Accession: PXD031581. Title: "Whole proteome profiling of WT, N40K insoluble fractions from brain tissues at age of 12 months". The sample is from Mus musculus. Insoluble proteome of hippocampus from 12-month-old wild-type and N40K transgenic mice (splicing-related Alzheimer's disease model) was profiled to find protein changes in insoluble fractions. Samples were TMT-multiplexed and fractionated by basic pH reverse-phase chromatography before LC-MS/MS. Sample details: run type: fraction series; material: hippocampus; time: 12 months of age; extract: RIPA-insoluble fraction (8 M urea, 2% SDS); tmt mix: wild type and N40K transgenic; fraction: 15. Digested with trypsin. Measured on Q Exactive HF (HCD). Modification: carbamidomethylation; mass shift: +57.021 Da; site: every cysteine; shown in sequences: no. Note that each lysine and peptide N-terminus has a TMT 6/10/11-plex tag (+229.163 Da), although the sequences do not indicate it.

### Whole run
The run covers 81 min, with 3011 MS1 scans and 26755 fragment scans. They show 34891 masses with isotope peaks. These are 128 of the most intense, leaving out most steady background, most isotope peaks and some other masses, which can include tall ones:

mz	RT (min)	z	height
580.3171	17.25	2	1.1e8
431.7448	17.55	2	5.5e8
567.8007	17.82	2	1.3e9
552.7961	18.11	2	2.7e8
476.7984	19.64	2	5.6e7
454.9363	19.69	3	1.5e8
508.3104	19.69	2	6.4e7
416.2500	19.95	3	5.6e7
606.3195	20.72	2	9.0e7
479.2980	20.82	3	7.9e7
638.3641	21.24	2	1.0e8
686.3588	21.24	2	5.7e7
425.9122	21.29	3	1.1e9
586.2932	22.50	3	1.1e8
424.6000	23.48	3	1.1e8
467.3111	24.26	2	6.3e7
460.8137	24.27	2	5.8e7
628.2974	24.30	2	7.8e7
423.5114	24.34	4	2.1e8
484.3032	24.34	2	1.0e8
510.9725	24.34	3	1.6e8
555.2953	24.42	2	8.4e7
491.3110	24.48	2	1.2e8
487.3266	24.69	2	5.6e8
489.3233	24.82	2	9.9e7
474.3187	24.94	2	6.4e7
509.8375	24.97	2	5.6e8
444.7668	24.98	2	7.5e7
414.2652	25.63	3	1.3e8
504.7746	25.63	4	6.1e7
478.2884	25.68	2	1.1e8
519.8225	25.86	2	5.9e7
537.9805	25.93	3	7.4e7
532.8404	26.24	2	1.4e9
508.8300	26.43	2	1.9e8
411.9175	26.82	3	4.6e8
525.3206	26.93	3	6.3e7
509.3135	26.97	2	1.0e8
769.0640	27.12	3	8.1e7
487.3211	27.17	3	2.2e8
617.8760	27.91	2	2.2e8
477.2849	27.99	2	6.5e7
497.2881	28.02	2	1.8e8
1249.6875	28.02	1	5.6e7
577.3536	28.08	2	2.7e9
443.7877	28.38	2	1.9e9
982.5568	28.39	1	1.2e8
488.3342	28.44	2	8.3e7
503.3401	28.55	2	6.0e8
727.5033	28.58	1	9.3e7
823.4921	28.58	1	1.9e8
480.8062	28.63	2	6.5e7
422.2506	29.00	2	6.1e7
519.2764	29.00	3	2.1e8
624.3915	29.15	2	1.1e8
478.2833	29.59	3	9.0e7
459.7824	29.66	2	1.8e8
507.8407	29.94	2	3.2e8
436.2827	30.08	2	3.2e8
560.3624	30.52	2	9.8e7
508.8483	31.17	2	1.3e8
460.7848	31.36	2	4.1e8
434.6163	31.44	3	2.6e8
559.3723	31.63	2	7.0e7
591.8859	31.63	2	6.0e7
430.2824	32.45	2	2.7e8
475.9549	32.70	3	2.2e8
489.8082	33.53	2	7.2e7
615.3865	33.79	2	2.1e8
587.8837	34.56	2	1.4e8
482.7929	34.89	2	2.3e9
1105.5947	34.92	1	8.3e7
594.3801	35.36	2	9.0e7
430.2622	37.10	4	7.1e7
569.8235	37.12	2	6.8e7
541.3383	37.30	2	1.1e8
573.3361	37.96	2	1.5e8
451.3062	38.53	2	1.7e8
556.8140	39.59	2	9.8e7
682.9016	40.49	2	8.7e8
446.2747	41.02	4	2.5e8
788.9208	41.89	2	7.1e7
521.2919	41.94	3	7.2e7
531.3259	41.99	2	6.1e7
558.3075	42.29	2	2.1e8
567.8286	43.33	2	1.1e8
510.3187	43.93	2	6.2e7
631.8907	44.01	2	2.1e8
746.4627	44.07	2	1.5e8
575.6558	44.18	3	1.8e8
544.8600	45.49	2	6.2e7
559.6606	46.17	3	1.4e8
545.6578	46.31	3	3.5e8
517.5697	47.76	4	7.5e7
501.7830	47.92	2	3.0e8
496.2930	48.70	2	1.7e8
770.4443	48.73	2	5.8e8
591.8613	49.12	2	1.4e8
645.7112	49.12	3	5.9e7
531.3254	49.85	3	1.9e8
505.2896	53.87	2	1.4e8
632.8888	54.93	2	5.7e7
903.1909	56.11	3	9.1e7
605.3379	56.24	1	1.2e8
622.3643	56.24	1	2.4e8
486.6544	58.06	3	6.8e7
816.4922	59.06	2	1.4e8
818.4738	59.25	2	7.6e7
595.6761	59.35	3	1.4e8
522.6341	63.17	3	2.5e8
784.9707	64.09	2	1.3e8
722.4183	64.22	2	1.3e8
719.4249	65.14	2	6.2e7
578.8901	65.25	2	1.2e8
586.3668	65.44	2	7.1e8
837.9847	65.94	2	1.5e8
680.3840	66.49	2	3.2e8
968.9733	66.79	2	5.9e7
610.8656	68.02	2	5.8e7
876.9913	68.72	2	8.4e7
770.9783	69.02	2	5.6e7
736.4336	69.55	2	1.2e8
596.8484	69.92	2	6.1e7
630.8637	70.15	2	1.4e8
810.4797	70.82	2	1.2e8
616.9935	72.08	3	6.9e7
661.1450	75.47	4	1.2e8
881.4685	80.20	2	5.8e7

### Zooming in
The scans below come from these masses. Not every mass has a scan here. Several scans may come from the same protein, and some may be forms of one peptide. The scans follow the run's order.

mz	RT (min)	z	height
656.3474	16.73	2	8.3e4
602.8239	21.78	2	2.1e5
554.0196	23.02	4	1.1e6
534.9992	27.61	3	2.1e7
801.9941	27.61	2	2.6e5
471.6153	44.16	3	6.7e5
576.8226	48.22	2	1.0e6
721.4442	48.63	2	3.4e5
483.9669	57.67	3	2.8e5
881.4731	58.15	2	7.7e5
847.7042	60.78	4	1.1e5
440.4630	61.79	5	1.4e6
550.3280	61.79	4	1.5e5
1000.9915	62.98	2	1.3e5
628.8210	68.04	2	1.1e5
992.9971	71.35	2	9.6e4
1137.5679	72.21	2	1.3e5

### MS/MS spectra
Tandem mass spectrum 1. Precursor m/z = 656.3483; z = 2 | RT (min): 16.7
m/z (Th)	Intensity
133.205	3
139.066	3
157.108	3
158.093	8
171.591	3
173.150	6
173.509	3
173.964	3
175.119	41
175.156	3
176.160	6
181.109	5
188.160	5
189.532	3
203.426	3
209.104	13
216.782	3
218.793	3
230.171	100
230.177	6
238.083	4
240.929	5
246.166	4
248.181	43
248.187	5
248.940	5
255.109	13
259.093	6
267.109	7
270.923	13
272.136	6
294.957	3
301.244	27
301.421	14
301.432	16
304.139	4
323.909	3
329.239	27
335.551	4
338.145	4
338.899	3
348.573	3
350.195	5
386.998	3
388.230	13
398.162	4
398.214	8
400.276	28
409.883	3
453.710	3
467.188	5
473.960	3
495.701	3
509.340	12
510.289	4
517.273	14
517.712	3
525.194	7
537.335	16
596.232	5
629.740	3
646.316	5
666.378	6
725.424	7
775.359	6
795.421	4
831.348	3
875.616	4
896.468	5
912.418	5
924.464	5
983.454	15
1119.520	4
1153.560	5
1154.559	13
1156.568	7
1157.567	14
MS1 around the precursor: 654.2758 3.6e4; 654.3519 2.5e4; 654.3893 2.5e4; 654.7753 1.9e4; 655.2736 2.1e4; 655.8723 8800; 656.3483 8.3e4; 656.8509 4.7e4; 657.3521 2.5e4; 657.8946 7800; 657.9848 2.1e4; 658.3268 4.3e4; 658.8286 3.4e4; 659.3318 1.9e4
Candidate: VAHEEEVNR (confidence 0.99)
Marked peaks:
175.119: y(1)
388.230: y(3)
517.273: y(4)
646.316: y(5)
775.359: y(6)
912.418: y(7)
983.454: y(8)
329.239: b(1)
400.276: b(2)
537.335: b(3)
666.378: b(4)
795.421: b(5)
398.214: b(5)^2
924.464: b(6)
157.108: y(1)-H2O
158.093: y(1)-NH3
272.136: y(2)-NH3
301.244: a(1)
509.340: a(3)
896.468: a(6)
338.145: internal-AHE
467.188: internal-AHEE
525.194: internal-HEEE
230.171: whole tag

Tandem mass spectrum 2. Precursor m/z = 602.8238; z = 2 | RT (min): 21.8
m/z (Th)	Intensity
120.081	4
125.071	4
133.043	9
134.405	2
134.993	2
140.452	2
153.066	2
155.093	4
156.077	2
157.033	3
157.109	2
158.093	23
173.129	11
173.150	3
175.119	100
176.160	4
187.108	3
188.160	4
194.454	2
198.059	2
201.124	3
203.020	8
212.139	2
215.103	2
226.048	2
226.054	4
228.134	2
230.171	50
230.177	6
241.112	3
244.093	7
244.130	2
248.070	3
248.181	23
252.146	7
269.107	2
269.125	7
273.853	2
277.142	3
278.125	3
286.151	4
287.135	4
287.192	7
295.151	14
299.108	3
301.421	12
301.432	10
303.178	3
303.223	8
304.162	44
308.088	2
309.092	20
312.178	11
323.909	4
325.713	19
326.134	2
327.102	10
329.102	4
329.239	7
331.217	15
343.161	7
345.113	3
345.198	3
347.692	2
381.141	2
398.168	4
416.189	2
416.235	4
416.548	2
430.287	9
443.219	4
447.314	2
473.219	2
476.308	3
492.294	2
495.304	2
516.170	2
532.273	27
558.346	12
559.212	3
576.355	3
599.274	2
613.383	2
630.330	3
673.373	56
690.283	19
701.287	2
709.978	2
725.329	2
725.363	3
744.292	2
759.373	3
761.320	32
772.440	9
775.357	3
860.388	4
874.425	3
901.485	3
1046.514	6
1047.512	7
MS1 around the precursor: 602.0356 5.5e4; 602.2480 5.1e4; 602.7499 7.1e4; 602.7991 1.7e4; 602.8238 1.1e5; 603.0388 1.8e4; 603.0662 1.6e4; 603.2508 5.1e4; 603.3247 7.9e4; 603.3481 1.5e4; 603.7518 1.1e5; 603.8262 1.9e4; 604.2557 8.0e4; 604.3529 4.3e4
Candidate: TVQDVEER (confidence 0.99)
Marked peaks:
175.119: y(1)
304.162: y(2)
532.273: y(4)
775.357: y(6)
874.425: y(7)
331.217: b(1)
430.287: b(2)
558.346: b(3)
673.373: b(4)
772.440: b(5)
901.485: b(6)
157.109: y(1)-H2O
158.093: y(1)-NH3
286.151: y(2)-H2O
287.135: y(2)-NH3
303.223: a(1)
187.108: internal-DV-CO
215.103: internal-DV
228.134: internal-VQ
244.093: internal-QD
343.161: internal-VQD
230.171: whole tag

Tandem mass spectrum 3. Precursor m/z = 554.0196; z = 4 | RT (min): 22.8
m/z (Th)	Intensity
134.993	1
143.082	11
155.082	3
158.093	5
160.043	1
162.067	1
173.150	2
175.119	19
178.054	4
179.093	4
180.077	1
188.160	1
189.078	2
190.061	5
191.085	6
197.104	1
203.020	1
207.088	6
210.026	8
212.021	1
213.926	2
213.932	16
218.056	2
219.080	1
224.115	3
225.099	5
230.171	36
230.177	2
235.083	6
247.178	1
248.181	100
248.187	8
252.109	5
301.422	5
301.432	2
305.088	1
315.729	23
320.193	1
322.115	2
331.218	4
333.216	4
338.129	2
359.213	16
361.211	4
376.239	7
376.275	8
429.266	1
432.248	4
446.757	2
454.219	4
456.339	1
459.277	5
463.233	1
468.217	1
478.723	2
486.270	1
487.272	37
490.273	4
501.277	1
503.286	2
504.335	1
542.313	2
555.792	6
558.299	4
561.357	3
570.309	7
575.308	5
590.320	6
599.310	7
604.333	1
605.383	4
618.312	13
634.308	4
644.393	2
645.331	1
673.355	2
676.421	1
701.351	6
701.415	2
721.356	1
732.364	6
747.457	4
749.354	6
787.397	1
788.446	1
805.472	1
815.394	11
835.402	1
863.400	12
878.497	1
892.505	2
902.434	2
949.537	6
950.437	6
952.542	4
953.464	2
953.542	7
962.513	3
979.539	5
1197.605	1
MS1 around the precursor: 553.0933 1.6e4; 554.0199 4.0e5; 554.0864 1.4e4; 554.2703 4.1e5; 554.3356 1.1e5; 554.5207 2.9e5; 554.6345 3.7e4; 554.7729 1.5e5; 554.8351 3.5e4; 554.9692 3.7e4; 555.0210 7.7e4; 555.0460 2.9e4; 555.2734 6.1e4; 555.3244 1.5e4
Candidate: unassigned

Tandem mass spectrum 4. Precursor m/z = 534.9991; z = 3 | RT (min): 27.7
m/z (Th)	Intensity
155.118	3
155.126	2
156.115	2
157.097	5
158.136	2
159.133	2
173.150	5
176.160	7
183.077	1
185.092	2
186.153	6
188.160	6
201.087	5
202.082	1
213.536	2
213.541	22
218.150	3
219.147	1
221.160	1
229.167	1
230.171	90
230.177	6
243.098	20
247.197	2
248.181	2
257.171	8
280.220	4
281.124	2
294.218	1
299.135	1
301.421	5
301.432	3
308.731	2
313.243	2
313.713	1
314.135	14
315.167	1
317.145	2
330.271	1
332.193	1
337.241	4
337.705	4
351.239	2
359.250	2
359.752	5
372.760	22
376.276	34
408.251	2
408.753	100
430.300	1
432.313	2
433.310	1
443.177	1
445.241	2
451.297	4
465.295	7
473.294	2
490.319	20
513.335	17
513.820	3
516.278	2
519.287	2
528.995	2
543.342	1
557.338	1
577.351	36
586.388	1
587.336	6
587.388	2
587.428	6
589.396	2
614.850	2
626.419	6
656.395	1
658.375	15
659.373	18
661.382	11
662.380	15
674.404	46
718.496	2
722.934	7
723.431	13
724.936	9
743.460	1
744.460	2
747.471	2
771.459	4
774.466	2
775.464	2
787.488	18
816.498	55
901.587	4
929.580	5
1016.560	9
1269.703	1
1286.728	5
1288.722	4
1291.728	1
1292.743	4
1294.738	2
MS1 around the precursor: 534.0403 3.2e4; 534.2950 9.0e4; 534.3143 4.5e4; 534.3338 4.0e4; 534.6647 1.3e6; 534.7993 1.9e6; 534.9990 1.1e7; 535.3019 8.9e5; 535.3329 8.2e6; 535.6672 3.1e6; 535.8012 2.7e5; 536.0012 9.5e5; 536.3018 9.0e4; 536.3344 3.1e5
Candidate: KGGDLPSNK (confidence 0.99)
Marked peaks:
376.276: y(1)
490.319: y(2)
577.351: y(3)
674.404: y(4)
337.705: y(4)^2
787.488: y(5)
1016.560: y(8)
587.428: b(1)
294.218: b(1)^2
351.239: b(3)^2
816.498: b(4)
408.753: b(4)^2
929.580: b(5)
465.295: b(5)^2
513.820: b(6)^2
557.338: b(7)^2
359.250: y(1)-NH3
473.294: y(2)-NH3
656.395: y(4)-H2O
901.587: a(5)
528.995: precursor-H2O^3
157.097: internal-PS-CO
185.092: internal-PS
202.082: internal-SN
281.124: internal-PSN-H2O
299.135: internal-PSN
230.171: whole tag

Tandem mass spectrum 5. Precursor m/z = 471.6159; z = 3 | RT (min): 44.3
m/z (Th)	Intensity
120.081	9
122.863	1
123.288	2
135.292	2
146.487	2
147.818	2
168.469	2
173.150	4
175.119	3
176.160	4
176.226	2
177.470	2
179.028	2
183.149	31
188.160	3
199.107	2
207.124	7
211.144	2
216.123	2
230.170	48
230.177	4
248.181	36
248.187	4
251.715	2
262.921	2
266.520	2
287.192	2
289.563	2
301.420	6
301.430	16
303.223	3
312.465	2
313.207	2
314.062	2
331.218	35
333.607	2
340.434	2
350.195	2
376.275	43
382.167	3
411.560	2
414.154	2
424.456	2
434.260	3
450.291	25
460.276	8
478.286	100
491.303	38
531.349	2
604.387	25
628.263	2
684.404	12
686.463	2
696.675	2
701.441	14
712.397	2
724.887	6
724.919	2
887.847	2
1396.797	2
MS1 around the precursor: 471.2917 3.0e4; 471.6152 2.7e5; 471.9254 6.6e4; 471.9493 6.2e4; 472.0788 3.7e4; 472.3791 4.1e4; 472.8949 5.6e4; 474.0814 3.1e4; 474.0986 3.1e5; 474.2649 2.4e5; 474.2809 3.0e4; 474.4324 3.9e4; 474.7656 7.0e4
Candidate: TFPHPIDK (confidence 0.99)
Marked peaks:
376.275: y(1)
491.303: y(2)
604.387: y(3)
701.441: y(4)
331.218: b(1)
478.286: b(2)
712.397: b(4)
460.276: b(2)-H2O
303.223: a(1)
450.291: a(2)
684.404: a(4)
183.149: internal-PI-CO
211.144: internal-PI
120.081: Imm-F
230.170: whole tag

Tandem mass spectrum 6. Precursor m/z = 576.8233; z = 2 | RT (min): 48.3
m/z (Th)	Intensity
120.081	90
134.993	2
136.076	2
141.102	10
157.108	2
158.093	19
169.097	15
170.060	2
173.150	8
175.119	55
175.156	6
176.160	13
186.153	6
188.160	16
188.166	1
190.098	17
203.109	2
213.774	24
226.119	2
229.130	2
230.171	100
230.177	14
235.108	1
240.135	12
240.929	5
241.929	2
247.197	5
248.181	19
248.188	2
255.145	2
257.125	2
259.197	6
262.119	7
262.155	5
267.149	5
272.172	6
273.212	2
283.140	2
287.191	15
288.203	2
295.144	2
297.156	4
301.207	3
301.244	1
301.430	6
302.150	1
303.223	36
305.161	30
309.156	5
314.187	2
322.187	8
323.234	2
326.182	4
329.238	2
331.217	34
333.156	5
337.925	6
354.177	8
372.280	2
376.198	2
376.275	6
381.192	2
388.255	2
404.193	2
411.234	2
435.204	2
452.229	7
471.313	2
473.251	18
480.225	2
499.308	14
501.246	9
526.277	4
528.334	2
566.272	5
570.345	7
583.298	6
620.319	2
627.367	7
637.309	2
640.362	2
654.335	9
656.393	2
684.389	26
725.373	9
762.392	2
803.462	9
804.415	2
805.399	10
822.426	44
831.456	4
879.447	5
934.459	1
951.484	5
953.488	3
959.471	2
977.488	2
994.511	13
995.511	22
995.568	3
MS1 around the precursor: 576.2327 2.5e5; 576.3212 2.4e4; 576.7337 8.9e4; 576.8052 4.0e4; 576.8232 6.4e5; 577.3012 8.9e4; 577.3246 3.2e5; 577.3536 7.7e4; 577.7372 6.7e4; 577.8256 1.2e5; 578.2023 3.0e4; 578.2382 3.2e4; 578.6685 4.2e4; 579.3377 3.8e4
Candidate: TPAAGGFFR (confidence 0.99)
Marked peaks:
175.119: y(1)
322.187: y(2)
526.277: y(4)
583.298: y(5)
654.335: y(6)
725.373: y(7)
822.426: y(8)
331.217: b(1)
499.308: b(3)
570.345: b(4)
627.367: b(5)
684.389: b(6)
831.456: b(7)
157.108: y(1)-H2O
158.093: y(1)-NH3
305.161: y(2)-NH3
452.229: y(3)-NH3
566.272: y(5)-NH3
637.309: y(6)-NH3
805.399: y(8)-NH3
303.223: a(1)
471.313: a(3)
656.393: a(6)
803.462: a(7)
141.102: internal-PA-CO
169.097: internal-PA
240.135: internal-PAA
257.125: internal-AAGG
262.119: internal-GGF
267.149: internal-FF-CO
295.144: internal-FF
297.156: internal-PAAG
333.156: internal-AGGF
354.177: internal-PAAGG
501.246: internal-PAAGGF
120.081: Imm-F
230.171: whole tag

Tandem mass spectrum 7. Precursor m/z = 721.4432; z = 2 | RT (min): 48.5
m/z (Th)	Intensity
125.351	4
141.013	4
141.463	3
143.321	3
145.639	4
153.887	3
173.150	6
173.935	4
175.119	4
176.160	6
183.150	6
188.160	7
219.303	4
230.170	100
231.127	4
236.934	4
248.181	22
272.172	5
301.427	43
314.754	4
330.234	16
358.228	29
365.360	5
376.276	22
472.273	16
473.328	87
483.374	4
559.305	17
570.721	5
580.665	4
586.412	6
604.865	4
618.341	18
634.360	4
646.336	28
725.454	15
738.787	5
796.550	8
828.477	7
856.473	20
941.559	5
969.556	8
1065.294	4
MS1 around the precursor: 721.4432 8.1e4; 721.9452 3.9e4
Candidate: QNSSPLLPK (confidence 0.99)
Marked peaks:
376.276: y(1)
473.328: y(2)
586.412: y(3)
796.550: y(5)
358.228: b(1)
472.273: b(2)
559.305: b(3)
646.336: b(4)
856.473: b(6)
969.556: b(7)
330.234: a(1)
618.341: a(4)
828.477: a(6)
941.559: a(7)
230.170: whole tag

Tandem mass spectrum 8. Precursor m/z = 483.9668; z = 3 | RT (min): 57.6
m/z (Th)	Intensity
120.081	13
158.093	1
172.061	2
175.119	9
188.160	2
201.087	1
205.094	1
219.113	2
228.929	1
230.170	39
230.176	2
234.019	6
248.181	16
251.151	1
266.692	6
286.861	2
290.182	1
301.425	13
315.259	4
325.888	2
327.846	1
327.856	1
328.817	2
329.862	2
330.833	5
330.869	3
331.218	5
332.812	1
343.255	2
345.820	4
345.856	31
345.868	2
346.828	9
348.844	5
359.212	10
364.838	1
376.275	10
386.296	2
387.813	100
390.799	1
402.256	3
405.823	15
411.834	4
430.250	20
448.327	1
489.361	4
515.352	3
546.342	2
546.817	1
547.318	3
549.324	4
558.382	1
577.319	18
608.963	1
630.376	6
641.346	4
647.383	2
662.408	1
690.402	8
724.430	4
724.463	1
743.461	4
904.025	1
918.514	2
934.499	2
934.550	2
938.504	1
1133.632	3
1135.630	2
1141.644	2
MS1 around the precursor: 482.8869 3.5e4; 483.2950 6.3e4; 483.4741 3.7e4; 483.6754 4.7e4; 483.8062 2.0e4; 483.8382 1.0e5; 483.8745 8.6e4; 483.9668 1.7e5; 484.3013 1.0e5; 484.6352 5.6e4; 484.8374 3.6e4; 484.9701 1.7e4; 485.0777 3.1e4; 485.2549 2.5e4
Candidate: EAFLLDRK (confidence 0.90)
Marked peaks:
376.275: y(1)
266.692: y(2)^2
546.342: y(7)^2
359.212: b(1)
430.250: b(2)
577.319: b(3)
690.402: b(4)
918.514: b(6)
515.352: y(2)-NH3
630.376: y(3)-NH3
743.461: y(4)-NH3
331.218: a(1)
402.256: a(2)
549.324: a(3)
662.408: a(4)
120.081: Imm-F
230.170: whole tag

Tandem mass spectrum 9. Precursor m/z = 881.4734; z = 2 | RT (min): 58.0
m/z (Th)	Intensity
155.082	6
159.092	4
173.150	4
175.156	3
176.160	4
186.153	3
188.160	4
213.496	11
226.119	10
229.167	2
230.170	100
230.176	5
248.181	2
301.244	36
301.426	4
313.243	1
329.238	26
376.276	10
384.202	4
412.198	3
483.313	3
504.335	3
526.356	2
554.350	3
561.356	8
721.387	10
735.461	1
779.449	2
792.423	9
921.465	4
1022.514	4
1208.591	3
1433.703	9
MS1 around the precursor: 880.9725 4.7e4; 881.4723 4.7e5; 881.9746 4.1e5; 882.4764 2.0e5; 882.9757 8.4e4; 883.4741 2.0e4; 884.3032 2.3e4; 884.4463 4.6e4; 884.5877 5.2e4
Candidate: VPGAWTEACGQK (confidence 0.99)
Marked peaks:
376.276: y(1)
504.335: y(2)
561.356: y(3)
721.387: y(4)
792.423: y(5)
921.465: y(6)
1022.514: y(7)
1208.591: y(8)
1433.703: y(11)
329.238: b(1)
483.313: b(3)
554.350: b(4)
301.244: a(1)
526.356: a(4)
155.082: internal-PG
226.119: internal-PGA
412.198: internal-PGAW
159.092: Imm-W
230.170: whole tag

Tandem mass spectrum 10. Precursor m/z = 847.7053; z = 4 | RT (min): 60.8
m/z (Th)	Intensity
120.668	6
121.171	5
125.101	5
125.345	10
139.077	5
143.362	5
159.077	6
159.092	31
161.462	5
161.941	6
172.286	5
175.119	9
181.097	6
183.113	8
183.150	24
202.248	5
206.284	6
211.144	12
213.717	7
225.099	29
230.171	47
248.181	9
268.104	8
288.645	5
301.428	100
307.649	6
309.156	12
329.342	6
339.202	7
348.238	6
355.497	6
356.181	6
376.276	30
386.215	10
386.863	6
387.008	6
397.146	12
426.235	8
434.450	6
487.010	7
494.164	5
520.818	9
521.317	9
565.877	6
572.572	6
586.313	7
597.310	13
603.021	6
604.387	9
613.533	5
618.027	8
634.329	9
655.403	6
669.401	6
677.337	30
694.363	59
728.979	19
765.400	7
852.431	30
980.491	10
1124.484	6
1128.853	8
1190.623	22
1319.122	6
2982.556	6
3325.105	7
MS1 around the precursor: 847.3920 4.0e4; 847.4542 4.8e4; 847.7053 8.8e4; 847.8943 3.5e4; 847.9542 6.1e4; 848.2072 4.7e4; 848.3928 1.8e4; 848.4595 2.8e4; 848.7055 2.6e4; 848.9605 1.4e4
Candidate: ANGNPKPTVQWM[Oxidation]VNGEPLQSAPPNPNR (confidence 0.90)
Marked peaks:
175.119: y(1)
386.215: y(3)
597.310: y(5)
694.363: y(6)
765.400: y(7)
852.431: y(8)
980.491: y(9)
1190.623: y(11)
586.313: b(4)
520.818: b(6)^2
669.401: b(9)^2
677.337: y(6)-NH3
309.156: internal-PPN
339.202: internal-PLQ
426.235: internal-PTVQ
159.092: Imm-W
230.171: whole tag
521.317: b(6)^2 M+1

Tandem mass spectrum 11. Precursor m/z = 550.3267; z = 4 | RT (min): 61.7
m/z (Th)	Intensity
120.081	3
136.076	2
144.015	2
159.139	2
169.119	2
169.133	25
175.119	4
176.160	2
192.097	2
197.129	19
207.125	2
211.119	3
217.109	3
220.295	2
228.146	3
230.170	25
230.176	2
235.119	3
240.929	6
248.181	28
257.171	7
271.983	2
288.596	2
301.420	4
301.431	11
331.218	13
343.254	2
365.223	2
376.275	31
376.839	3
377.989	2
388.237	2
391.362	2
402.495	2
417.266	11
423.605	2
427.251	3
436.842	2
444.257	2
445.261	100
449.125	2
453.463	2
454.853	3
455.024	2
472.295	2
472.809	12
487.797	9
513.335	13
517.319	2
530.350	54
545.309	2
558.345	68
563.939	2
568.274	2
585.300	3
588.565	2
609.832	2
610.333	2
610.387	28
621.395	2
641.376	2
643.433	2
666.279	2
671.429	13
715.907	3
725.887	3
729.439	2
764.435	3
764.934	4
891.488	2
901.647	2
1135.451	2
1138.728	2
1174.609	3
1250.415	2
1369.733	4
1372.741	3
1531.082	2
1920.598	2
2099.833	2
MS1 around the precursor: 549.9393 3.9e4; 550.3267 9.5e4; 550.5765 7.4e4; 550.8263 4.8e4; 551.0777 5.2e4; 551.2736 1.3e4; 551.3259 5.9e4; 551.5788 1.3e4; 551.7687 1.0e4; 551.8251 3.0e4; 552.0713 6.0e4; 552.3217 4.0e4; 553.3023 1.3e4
Candidate: TNIIPVIEDARHPHK (confidence 0.99)
Marked peaks:
376.275: y(1)
513.335: y(2)
257.171: y(2)^2
610.387: y(3)
487.797: y(6)^2
545.309: y(7)^2
609.832: y(8)^2
715.907: y(10)^2
764.435: y(11)^2
331.218: b(1)
445.261: b(2)
558.345: b(3)
671.429: b(4)
729.439: y(4)-H2O
427.251: b(2)-H2O
417.266: a(2)
530.350: a(3)
643.433: a(4)
169.133: internal-PV-CO
197.129: internal-PV
207.125: internal-HP-CO
228.146: internal-AR
235.119: internal-HP
230.170: whole tag
610.333: y(8)^2 M+1
764.934: y(11)^2 M+1

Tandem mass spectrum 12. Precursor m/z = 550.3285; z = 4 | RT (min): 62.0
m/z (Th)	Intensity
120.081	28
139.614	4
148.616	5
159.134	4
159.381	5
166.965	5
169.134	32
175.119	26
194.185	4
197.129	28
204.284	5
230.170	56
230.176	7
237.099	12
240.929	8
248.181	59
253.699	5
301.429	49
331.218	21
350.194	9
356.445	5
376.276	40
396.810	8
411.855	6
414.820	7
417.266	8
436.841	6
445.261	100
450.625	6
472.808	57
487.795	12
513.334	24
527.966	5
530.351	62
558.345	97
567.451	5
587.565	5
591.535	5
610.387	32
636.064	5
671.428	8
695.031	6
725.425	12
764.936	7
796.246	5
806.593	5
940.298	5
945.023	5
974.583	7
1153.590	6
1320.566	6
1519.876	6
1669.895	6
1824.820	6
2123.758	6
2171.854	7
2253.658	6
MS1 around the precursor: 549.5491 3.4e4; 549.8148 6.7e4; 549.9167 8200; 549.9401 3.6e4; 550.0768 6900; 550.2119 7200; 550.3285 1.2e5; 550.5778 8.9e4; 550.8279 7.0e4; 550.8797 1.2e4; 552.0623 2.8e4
Same precursor as scan 11 and at about the same time. Recurring here: scan 11's b(1), b(2), b(3), b(4), y(1), y(2), y(3) and y(6)^2.
Candidate: TNIIPVIEDARHPHK (confidence 0.99)
Marked peaks:
376.276: y(1)
513.334: y(2)
610.387: y(3)
974.583: y(6)
487.795: y(6)^2
331.218: b(1)
445.261: b(2)
558.345: b(3)
671.428: b(4)
417.266: a(2)
530.351: a(3)
169.134: internal-PV-CO
197.129: internal-PV
230.170: whole tag

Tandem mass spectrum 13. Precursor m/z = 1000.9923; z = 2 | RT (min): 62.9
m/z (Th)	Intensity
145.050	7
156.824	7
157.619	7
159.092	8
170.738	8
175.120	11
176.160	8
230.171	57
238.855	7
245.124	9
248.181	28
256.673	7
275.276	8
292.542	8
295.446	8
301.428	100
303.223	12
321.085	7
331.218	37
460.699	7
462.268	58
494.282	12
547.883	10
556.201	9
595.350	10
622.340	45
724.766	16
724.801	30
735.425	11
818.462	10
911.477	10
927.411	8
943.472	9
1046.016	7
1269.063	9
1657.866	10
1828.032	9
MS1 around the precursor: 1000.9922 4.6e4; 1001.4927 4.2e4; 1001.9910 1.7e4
Candidate: TYQIM[Oxidation]WANNGDSISR (confidence 0.90)
Marked peaks:
175.120: y(1)
462.268: y(4)
331.218: b(1)
494.282: b(2)
622.340: b(3)
735.425: b(4)
245.124: y(2)-NH3
818.462: b(5)-CH4SO
303.223: a(1)
159.092: Imm-W
230.171: whole tag

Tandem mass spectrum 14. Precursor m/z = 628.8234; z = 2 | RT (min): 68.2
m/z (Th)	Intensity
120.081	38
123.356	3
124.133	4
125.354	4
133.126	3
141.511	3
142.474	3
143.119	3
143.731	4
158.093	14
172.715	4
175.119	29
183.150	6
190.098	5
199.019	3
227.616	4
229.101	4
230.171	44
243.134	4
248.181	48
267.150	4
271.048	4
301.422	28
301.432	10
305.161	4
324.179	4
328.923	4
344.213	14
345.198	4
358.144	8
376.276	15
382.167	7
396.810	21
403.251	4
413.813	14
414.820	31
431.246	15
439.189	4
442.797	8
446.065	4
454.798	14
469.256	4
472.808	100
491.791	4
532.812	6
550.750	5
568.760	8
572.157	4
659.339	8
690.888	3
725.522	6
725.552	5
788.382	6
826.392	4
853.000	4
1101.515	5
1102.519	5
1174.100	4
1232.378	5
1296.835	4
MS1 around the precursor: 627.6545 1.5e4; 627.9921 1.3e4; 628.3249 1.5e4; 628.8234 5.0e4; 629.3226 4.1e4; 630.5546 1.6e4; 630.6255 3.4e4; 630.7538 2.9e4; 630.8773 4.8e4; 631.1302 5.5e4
Candidate: NSPMEFFR (confidence 0.90)
Marked peaks:
175.119: y(1)
469.256: y(3)
826.392: y(6)
344.213: b(1)
431.246: b(2)
659.339: b(4)
788.382: b(5)
158.093: y(1)-NH3
305.161: y(2)-NH3
403.251: a(2)
358.144: internal-PME
120.081: Imm-F
230.171: whole tag

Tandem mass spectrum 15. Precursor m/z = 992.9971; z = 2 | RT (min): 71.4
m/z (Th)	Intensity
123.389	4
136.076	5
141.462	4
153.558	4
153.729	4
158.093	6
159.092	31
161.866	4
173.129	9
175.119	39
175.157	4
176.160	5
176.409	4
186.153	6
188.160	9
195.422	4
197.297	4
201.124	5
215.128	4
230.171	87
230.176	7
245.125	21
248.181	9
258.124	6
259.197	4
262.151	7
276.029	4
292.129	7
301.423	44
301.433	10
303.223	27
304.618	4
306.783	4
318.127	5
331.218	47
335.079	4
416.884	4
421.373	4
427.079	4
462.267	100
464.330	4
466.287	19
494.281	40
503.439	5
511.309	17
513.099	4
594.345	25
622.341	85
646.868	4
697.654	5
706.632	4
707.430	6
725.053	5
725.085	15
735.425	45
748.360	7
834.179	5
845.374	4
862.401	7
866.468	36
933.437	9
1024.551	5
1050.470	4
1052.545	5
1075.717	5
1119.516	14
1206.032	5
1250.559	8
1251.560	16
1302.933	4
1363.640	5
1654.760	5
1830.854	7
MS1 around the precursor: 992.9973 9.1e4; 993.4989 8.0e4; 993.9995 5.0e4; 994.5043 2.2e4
Compared with scan 13, this peptide measures about 15.99 Da lighter. Recurring here: that scan's b(1), b(2), b(3), b(4), y(1) and y(4).
Candidate: TYQIMWANNGDSISR (confidence 0.99)
Marked peaks:
175.119: y(1)
262.151: y(2)
462.267: y(4)
748.360: y(7)
862.401: y(8)
933.437: y(9)
1119.516: y(10)
1250.559: y(11)
1363.640: y(12)
1654.760: y(14)
331.218: b(1)
494.281: b(2)
622.341: b(3)
735.425: b(4)
866.468: b(5)
1052.545: b(6)
158.093: y(1)-NH3
245.125: y(2)-NH3
845.374: y(8)-NH3
303.223: a(1)
466.287: a(2)
594.345: a(3)
707.430: a(4)
1024.551: a(6)
173.129: internal-SI-CO
201.124: internal-SI
258.124: internal-WA
292.129: internal-YQ
318.127: internal-MW
136.076: Imm-Y
159.092: Imm-W
230.171: whole tag

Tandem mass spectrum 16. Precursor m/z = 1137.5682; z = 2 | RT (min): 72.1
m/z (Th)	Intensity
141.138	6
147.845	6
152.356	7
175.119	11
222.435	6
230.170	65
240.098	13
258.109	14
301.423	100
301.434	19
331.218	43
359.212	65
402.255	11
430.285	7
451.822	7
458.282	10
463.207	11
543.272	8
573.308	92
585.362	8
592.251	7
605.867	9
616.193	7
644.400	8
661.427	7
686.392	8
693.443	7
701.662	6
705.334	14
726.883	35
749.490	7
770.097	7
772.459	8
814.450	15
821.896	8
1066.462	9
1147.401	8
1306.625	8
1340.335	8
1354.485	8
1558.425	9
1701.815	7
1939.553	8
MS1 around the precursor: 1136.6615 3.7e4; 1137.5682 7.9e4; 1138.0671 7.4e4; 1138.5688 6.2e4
Candidate: EVDLQQEQIQELEQCR (confidence 0.99)
Marked peaks:
175.119: y(1)
463.207: y(3)
592.251: y(4)
705.334: y(5)
1701.815: y(13)
359.212: b(1)
458.282: b(2)
573.308: b(3)
686.392: b(4)
814.450: b(5)
331.218: a(1)
430.285: a(2)
240.098: internal-QE-H2O
258.109: internal-QE
230.170: whole tag

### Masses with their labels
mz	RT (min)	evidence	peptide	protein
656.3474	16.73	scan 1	VAHEEEVNR	Cep250
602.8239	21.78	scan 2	TVQDVEER	Sos2
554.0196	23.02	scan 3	unknown	-
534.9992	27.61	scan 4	KGGDLPSNK	Nfasc
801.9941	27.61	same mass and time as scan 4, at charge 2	KGGDLPSNK	Nfasc
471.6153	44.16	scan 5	TFPHPIDK	Sos2
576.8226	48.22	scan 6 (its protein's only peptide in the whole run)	TPAAGGFFR	Jph4 (rests on one peptide)
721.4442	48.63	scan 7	QNSSPLLPK	Sos2
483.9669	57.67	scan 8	EAFLLDRK	Sos2
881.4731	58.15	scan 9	VPGAWTEACGQK	Aldh1l1
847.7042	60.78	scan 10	ANGNPKPTVQWM[Oxidation]VNGEPLQSAPPNPNR	Nfasc
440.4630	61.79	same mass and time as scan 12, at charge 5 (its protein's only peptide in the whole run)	TNIIPVIEDARHPHK	Fbl (rests on one peptide)
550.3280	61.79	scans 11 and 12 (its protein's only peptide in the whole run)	TNIIPVIEDARHPHK	Fbl (rests on one peptide)
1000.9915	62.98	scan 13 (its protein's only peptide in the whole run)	TYQIM[Oxidation]WANNGDSISR	Inpp5f (rests on one peptide)
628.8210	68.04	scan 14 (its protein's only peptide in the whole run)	NSPMEFFR	Rps6kc1 (rests on one peptide)
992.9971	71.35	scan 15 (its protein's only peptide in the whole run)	TYQIMWANNGDSISR	Inpp5f (rests on one peptide)
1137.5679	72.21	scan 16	EVDLQQEQIQELEQCR	Cep250

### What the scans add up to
- Scans 1 and 16: 2 peptides of Centrosome-associated protein CEP250 (Cep250, Q60952). These scans cover residues 850-858 and 1463-1478 of its 2414 residues.
- Scans 2, 5, 7 and 8: 4 peptides of Son of sevenless homolog 2 (Sos2, Q02384). These scans cover residues 66-73, 77-84, 227-234 and 1297-1305 of its 1333 residues.
- Scans 4 and 10: 2 peptides of Neurofascin (Nfasc, Q810U3). These scans cover residues 283-291 and 360-386 of its 1240 residues.